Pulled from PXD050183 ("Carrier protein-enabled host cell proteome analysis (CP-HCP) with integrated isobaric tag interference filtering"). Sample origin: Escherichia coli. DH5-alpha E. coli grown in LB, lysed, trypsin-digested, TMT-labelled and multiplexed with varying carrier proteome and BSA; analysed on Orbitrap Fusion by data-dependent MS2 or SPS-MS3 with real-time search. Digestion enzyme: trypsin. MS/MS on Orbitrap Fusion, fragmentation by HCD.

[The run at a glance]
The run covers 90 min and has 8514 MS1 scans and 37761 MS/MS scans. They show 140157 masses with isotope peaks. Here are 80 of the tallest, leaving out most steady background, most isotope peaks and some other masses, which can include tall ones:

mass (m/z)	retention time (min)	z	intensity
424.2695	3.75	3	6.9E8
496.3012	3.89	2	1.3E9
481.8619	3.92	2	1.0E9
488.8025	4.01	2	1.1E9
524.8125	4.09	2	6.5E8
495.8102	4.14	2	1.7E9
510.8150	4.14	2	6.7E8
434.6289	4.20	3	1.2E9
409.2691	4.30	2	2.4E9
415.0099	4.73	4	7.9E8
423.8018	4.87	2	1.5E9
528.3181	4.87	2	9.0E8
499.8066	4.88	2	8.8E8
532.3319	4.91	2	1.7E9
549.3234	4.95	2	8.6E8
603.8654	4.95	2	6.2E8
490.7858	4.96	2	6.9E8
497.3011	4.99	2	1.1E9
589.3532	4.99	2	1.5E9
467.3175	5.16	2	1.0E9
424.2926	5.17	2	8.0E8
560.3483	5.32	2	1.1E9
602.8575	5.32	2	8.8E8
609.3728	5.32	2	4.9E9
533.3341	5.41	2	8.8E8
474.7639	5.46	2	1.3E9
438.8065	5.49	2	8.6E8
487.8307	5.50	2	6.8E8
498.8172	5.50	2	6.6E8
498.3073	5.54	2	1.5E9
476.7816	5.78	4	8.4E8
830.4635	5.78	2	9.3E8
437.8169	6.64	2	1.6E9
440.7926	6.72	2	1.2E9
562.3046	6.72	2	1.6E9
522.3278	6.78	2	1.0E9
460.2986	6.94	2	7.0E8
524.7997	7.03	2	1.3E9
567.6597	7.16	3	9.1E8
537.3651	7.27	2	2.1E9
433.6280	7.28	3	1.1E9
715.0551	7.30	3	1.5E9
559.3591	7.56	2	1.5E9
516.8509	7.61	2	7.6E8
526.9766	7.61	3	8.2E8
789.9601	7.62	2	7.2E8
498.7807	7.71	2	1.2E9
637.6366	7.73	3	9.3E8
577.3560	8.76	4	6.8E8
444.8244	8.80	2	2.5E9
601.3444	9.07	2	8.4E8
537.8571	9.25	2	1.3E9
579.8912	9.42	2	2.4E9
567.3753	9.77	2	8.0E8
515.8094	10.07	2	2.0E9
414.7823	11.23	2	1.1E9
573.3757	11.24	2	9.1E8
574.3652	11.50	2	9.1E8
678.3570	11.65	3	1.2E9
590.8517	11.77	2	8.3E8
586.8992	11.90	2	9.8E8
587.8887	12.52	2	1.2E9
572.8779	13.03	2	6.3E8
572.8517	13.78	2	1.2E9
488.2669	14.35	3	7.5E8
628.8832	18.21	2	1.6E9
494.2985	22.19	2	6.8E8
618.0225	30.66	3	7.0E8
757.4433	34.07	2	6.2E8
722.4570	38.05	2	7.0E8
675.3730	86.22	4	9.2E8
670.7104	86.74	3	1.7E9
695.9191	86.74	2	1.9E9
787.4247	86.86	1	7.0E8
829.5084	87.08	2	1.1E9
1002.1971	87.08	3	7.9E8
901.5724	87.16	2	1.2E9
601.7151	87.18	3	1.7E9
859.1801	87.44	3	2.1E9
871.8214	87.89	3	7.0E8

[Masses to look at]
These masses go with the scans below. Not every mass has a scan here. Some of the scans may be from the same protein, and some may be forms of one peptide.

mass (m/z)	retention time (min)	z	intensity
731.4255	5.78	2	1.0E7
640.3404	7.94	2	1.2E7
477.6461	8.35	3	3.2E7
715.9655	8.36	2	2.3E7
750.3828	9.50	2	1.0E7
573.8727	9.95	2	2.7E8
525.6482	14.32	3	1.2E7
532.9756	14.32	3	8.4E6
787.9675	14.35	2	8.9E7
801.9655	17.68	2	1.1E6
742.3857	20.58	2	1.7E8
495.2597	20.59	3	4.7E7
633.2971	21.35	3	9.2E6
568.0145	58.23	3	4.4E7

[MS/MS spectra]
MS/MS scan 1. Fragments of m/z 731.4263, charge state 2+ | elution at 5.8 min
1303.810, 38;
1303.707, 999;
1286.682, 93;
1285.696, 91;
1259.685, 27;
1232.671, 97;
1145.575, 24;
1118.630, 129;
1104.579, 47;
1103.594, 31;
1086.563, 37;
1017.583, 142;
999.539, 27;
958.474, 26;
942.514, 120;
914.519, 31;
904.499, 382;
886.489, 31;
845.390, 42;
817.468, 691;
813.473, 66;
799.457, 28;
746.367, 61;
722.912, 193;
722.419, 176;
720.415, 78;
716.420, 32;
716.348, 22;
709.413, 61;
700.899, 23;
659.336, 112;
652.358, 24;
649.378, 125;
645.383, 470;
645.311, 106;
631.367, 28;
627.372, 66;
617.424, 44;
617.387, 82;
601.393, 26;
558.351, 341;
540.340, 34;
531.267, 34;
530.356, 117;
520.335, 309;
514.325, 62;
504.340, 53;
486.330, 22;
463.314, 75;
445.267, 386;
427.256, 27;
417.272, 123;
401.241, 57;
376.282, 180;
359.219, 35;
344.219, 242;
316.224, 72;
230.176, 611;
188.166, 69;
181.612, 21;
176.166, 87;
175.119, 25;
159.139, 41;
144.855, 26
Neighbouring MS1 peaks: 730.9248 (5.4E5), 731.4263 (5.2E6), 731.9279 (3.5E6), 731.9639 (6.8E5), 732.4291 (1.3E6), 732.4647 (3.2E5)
Peak annotations:
y(1) +K(+229.16)	376.282
y(2) +S	463.314
y(3) +G	520.335
y(4) +E	649.378
y(5) +A	720.415
y(6) +P	817.468
y(7) +S	904.499
y(8) +L	1017.583
y(9) +T	1118.630
b(1) +(+229.16)-N	344.219
b(2) +T	445.267
b(3) +L	558.351
b(4) +S	645.383
b(6) +PA	813.473
b(7) +E	942.514
b(8) +G	999.539
b(9) +S	1086.563
y(4)-H2O	631.367
y(6)-H2O	799.457
y(7)-H2O	886.489
b(2)-H2O	427.256
b(3)-H2O	540.340
b(4)-H2O	627.372
a(1)	316.224
a(2)	417.272
a(3)	530.356
a(4)	617.387
a(7)	914.519
prec-H2O²⁺	722.419
prec-NH3²⁺	722.912
Suggested sequence: (+229.16)-NTLSPAEGSK(+229.16) (confidence 99%)

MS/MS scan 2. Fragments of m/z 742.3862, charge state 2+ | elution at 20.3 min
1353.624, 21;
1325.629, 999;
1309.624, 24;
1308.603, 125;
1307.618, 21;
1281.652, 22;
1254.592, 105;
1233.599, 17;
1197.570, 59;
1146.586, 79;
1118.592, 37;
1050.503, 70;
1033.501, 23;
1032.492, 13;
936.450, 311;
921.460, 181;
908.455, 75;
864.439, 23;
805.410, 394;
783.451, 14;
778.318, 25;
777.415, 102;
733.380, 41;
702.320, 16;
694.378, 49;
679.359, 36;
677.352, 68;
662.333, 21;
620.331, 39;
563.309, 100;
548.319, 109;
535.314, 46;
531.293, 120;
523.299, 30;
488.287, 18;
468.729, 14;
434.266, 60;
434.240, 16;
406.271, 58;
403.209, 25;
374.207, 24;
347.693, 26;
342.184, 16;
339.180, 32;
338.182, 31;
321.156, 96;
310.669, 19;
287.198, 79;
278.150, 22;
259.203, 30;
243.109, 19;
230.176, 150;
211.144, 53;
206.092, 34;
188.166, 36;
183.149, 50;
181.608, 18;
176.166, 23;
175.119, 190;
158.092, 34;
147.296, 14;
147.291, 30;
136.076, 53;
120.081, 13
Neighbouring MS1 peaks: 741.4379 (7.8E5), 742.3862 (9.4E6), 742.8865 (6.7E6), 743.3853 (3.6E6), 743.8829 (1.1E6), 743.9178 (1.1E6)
Peak annotations:
y(1) +R	175.119
y(2) +Y	338.182
y(4) +PL	548.319
y(5) +M	679.359
y(7) +GQ	864.439
y(8) +G	921.460
y(9) +E	1050.503
y(10) +F	1197.570
b(2) +(+229.16)-GF	434.266
b(3) +E	563.309
b(4) +G	620.331
b(5) +G	677.352
b(6) +Q	805.410
b(7) +M	936.450
b(8) +P	1033.501
b(9) +L	1146.586
b(10) +Y	1309.624
y(1)-NH3	158.092
y(2)-NH3	321.156
y(3)-NH3	434.240
y(4)-NH3	531.293
y(5)-NH3	662.333
y(9)-H2O	1032.492
a(2)	406.271
a(3)	535.314
a(7)	908.455
a(9)	1118.592
a(10)	1281.652
prec-H2O²⁺	733.380
int PL-CO	183.149
int PL	211.144
int GGQ	243.109
int MPL	342.184
int PLY	374.207
imm(F)	120.081
imm(Y)	136.076
Suggested sequence: (+229.16)-GFEGGQMPLYR (confidence 99%)

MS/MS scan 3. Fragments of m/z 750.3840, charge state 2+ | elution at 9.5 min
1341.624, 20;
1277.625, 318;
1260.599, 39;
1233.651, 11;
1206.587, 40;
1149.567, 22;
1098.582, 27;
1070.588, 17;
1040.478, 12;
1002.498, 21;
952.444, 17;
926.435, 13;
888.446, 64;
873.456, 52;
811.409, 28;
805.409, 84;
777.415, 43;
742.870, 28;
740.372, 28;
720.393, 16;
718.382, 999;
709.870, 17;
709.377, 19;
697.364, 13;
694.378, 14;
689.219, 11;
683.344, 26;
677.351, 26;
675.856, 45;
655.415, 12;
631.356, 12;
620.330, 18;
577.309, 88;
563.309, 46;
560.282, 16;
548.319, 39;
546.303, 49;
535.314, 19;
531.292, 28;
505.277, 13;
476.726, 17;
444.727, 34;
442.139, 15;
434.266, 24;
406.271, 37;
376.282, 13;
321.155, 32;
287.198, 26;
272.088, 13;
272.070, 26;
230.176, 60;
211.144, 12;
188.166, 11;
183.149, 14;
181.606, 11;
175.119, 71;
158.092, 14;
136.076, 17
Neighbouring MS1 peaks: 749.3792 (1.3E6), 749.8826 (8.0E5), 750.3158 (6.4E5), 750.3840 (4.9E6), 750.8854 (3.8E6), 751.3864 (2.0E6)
Compared with scan 2, the neutral mass is about 16.00 Da heavier. The peaks in common include that scan's b(2), b(3), b(4), b(5), b(6), y(1) and y(4). Shifted by that mass: that scan's b(7) to 952.444.
Peak annotations:
y(1) +R	175.119
y(4) +PLY	548.319
b(1) +(+229.16)-G	287.198
b(2) +F	434.266
b(3) +E	563.309
b(4) +G	620.330
b(5) +G	677.351
b(6) +Q	805.409
b(7) +M(+15.99)	952.444
y(1)-NH3	158.092
y(2)-NH3	321.155
y(4)-NH3	531.292
b(7)-CH4SO	888.446
b(9)-CH4SO	1098.582
a(2)	406.271
a(3)	535.314
a(6)	777.415
prec-CH4SO²⁺	718.382
imm(Y)	136.076
Suggested sequence: (+229.16)-GFEGGQM(+15.99)PLYR (confidence 99%)

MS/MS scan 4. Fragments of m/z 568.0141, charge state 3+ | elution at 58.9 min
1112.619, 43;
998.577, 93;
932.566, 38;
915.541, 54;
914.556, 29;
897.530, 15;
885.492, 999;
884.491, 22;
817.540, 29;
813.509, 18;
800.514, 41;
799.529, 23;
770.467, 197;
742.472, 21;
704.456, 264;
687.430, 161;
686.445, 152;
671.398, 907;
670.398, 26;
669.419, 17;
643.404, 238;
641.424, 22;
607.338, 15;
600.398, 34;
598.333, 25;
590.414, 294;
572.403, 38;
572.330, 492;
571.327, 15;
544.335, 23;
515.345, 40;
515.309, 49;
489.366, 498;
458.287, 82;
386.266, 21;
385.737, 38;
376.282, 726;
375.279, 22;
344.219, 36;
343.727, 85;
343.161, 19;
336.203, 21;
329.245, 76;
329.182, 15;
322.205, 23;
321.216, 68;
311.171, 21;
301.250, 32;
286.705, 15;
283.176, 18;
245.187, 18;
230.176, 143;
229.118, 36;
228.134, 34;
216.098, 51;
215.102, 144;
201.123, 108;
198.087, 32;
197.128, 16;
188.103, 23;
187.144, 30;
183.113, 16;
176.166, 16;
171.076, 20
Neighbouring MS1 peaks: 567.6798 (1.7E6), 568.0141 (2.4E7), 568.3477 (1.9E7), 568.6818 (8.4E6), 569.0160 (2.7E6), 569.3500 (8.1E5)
Peak annotations:
y(1) +K(+229.16)	376.282
y(2) +L	489.366
y(2)²⁺	245.187
y(3) +T	590.414
y(4) +N	704.456
y(5) +L	817.540
y(6) +D	932.566
b(1) +(+229.16)-V	329.245
b(2) +E	458.287
b(3) +G	515.309
b(4) +G	572.330
b(5) +V	671.398
b(6) +V	770.467
b(7) +D	885.492
b(8) +L	998.577
b(9) +N	1112.619
y(3)-H2O	572.403
y(3)-H2O²⁺	286.705
y(4)-H2O	686.445
y(4)-NH3	687.430
y(4)-H2O²⁺	343.727
y(4)-NH3²⁺	344.219
y(5)-H2O	799.529
y(5)-NH3	800.514
y(6)-H2O	914.556
y(6)-NH3	915.541
a(1)	301.250
a(4)	544.335
a(5)	643.404
a(6)	742.472
int NT-CO	188.103
int NT-H2O	198.087
int DL-CO	201.123
int VD	215.102
int NT	216.098
int LN	228.134
int DL	229.118
Suggested sequence: (+229.16)-VEGGVVDLNTLK(+229.16) (confidence 99%)

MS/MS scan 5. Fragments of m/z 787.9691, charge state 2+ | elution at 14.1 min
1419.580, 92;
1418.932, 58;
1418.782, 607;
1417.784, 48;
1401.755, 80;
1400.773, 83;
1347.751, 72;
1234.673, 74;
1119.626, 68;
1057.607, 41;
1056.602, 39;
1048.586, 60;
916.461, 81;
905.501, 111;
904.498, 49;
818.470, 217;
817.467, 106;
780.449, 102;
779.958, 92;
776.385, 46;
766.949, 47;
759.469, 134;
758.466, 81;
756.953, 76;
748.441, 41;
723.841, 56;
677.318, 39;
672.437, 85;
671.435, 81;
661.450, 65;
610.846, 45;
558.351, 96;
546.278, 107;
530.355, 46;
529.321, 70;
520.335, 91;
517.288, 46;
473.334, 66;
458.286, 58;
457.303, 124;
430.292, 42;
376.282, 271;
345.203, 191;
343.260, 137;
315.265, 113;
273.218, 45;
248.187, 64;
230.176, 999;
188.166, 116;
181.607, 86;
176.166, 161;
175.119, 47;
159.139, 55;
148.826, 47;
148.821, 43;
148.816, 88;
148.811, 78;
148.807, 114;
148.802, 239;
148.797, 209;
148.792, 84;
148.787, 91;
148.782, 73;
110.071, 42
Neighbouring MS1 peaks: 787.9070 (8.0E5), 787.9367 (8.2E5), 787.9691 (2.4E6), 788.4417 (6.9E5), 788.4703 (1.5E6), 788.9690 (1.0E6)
Relative to scan 1, this peptide measures about 113.09 Da heavier. Shared peaks include that scan's y(1), y(3), y(6) and y(7). Moved by the same mass: scan 1's b(1) to 457.303 (b(2) here), b(2) to 558.351 (b(3) here), b(3) to 671.435 (b(4) here), b(4) to 758.466 (b(5) here).
Peak annotations:
y(1) +K(+229.16)	376.282
y(3) +GS	520.335
y(6) +PAE	817.467
y(7) +S	904.498
b(1) +(+229.16)-L	343.260
b(2) +N	457.303
b(3) +T	558.351
b(4) +L	671.435
b(5) +S	758.466
a(1)	315.265
a(3)	530.355
Suggested sequence: (+229.16)-LNTLSPAEGSK(+229.16) (confidence 99%)

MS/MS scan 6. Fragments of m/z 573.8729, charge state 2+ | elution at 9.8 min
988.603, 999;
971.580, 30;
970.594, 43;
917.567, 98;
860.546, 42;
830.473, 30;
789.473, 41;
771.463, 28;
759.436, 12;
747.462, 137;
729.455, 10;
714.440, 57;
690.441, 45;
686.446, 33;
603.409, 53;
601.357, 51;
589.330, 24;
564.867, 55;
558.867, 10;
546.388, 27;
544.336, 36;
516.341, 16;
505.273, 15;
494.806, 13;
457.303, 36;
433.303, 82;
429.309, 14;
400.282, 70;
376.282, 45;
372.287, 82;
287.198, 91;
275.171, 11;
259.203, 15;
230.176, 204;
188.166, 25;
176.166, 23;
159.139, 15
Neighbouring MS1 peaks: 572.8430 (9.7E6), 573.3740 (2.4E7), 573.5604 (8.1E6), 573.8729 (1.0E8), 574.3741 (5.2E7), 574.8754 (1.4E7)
Peak annotations:
y(1) +K(+229.16)	376.282
y(2) +G	433.303
y(3) +L	546.388
y(4) +G	603.409
y(5) +S	690.441
y(6) +G	747.462
y(7) +I	860.546
b(1) +(+229.16)-G	287.198
b(2) +I	400.282
b(3) +G	457.303
b(4) +S	544.336
b(5) +G	601.357
b(6) +L	714.440
b(7) +G	771.463
y(6)-H2O	729.455
a(1)	259.203
a(2)	372.287
a(3)	429.309
a(4)	516.341
a(6)	686.446
prec-H2O²⁺	564.867
Suggested sequence: (+229.16)-GIGSGLGK(+229.16) (confidence 99%)

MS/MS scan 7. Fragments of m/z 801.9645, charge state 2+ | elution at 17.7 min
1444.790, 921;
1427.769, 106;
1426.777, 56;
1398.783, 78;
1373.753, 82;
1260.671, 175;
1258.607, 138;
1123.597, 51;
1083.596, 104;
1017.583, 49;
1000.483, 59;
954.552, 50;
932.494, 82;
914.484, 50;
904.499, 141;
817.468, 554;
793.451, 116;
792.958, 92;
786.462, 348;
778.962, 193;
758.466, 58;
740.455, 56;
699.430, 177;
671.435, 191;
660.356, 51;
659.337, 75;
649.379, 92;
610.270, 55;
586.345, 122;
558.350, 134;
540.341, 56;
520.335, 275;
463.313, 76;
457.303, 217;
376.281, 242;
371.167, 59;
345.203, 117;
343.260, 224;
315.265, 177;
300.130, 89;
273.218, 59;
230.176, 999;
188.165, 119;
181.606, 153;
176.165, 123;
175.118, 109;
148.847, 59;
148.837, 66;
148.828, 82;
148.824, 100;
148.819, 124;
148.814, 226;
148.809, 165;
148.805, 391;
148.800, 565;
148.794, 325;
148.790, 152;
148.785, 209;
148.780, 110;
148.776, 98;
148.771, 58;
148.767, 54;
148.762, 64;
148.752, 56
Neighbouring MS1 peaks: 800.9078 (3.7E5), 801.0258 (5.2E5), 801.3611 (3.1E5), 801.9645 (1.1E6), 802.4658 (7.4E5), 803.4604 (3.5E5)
Relative to scan 5, the neutral mass is about 27.99 Da heavier. Shared peaks include that scan's b(1), b(2), b(3), b(4), y(1), y(3) and y(6). Shifted by that mass: scan 5's b(5) to 786.462, y(7) to 932.494.
Peak annotations:
y(1) +K(+229.16)	376.281
y(2) +S	463.313
y(3) +G	520.335
y(4) +E	649.379
y(6) +PA	817.468
y(7) +S(+27.99)	932.494
y(10) +NTL	1260.671
b(1) +(+229.16)-L	343.260
b(2) +N	457.303
b(3) +T	558.350
b(4) +L	671.435
b(5) +S(+27.99)	786.462
b(7) +PA	954.552
b(8) +E	1083.596
y(7)-H2O	914.484
b(3)-H2O	540.341
b(9)-NH3	1123.597
a(1)	315.265
a(5)	758.466
prec-H2O²⁺	792.958
prec-NH3²⁺	793.451
Suggested sequence: (+229.16)-LNTLS(+27.99)PAEGSK(+229.16) (confidence 55%); (+229.16)-LNT(+27.99)LSPAEGSK(+229.16) (confidence 30%)
The site of the modification is ambiguous.

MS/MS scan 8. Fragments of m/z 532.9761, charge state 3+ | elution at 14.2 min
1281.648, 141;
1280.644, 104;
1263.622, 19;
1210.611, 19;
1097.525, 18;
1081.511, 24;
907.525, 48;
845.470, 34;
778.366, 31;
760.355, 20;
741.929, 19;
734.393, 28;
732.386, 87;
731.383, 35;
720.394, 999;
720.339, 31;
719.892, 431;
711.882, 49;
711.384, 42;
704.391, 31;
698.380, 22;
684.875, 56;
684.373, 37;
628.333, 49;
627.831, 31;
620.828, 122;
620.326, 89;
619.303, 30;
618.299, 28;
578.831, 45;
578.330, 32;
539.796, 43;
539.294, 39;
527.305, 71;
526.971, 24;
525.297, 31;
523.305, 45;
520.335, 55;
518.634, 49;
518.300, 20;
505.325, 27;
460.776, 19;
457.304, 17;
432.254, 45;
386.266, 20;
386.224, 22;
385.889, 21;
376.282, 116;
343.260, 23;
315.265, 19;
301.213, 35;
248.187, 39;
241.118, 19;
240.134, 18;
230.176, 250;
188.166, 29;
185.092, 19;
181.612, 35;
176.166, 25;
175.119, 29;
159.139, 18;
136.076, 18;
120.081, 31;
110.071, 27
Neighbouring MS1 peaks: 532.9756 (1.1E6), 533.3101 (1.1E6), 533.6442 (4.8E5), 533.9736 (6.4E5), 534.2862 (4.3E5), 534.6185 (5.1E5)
Peak annotations: none made
Suggested sequence: unidentified

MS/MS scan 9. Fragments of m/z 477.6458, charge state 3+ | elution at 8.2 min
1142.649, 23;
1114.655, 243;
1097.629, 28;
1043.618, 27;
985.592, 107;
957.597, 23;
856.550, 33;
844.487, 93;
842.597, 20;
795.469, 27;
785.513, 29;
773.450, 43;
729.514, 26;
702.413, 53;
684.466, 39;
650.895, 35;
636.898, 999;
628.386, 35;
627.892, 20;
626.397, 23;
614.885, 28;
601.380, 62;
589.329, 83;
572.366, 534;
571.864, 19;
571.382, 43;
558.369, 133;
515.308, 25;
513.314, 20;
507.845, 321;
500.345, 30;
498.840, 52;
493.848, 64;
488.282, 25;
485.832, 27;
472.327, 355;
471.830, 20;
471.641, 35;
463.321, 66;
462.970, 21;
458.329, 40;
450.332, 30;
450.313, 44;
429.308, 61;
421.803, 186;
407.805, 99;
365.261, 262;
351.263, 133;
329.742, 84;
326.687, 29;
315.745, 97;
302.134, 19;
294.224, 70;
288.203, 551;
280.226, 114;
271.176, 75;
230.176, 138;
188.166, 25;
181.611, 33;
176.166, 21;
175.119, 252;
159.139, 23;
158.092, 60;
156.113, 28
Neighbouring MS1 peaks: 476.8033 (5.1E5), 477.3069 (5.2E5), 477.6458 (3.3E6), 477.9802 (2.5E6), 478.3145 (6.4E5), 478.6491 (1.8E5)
Peak annotations:
y(1) +R	175.119
y(2) +I	288.203
y(4) +AE	488.282
y(5) +T	589.329
y(6) +I	702.413
y(7) +A	773.450
y(8) +A	844.487
b(1)²⁺ +(+229.16)-K(+229.16)	294.224
b(2)²⁺ +A	329.742
b(3) +A	729.514
b(3)²⁺	365.261
b(4) +I	842.597
b(4)²⁺	421.803
b(5)²⁺ +T	472.327
b(6)²⁺ +A	507.845
b(7)²⁺ +E	572.366
y(1)-NH3	158.092
y(2)-NH3	271.176
b(5)-H2O²⁺	463.321
b(6)-H2O²⁺	498.840
prec-H2O³⁺	471.641
Suggested sequence: (+229.16)-K(+229.16)AAITAEIR (confidence 99%)

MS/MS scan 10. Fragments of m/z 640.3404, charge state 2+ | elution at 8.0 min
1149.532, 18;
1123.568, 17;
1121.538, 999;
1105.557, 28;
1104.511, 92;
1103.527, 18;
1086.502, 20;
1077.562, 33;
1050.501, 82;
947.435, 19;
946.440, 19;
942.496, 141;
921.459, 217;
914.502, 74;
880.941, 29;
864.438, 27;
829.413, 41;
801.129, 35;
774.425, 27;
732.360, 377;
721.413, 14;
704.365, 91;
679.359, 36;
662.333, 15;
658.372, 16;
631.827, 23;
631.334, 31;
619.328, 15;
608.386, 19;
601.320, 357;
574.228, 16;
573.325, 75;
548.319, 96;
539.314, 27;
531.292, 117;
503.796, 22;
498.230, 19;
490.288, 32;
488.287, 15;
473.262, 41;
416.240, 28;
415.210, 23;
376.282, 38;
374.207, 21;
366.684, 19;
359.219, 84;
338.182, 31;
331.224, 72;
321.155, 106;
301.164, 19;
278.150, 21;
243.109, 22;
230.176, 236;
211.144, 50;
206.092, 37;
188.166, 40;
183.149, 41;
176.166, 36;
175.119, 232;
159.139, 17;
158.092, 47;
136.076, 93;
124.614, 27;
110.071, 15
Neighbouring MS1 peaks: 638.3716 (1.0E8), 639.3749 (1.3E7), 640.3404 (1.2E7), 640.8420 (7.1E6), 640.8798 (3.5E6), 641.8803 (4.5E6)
Against scan 2, the neutral mass is about 204.09 Da lighter. Recurring here: scan 2's y(1), y(2), y(4), y(5), y(7) and y(8). Moved by the same mass: scan 2's b(3) to 359.219 (b(1) here), b(4) to 416.240 (b(2) here), b(5) to 473.262 (b(3) here), b(6) to 601.320 (b(4) here), b(7) to 732.360 (b(5) here).
Peak annotations:
y(1) +R	175.119
y(2) +Y	338.182
y(4) +PL	548.319
y(5) +M	679.359
y(7) +GQ	864.438
y(8) +G	921.459
b(1) +(+229.16)-E	359.219
b(2) +G	416.240
b(3) +G	473.262
b(4) +Q	601.320
b(5) +M	732.360
b(6) +P	829.413
b(7) +L	942.496
b(8) +Y	1105.557
y(1)-NH3	158.092
y(2)-NH3	321.155
y(4)-NH3	531.292
y(5)-NH3	662.333
a(1)	331.224
a(4)	573.325
a(5)	704.365
a(7)	914.502
a(8)	1077.562
prec-H2O²⁺	631.334
prec-NH3²⁺	631.827
int PL-CO	183.149
int PL	211.144
int GGQ	243.109
int PLY	374.207
imm(Y)	136.076
Suggested sequence: (+229.16)-EGGQMPLYR (confidence 99%)

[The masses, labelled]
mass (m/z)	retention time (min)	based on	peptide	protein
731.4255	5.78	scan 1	(+229.16)-NTLSPAEGSK(+229.16)	rplO
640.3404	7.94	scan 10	(+229.16)-EGGQMPLYR	rplO
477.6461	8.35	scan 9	(+229.16)-K(+229.16)AAITAEIR	rplO
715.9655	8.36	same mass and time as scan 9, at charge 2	(+229.16)-K(+229.16)AAITAEIR	rplO
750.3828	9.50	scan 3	(+229.16)-GFEGGQM(+15.99)PLYR	rplO
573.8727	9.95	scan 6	(+229.16)-GIGSGLGK(+229.16)	rplO
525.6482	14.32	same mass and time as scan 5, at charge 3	(+229.16)-LNTLSPAEGSK(+229.16)	rplO
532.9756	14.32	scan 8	unlabelled	-
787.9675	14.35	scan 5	(+229.16)-LNTLSPAEGSK(+229.16)	rplO
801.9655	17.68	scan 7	(+229.16)-LNTLS(+27.99)PAEGSK(+229.16) (site uncertain)	rplO
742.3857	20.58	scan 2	(+229.16)-GFEGGQMPLYR	rplO
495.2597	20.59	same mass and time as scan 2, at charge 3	(+229.16)-GFEGGQMPLYR	rplO
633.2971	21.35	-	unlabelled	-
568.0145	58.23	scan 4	(+229.16)-VEGGVVDLNTLK(+229.16)	rplO

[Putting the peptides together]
- Scans 1, 2, 3, 4, 5, 6, 7, 9 and 10: 7 peptides of Large ribosomal subunit protein uL15 (rplO, P02413). These scans cover residues 3-13, 22-29, 49-59, 70-78 and 85-96 of its 144 residues.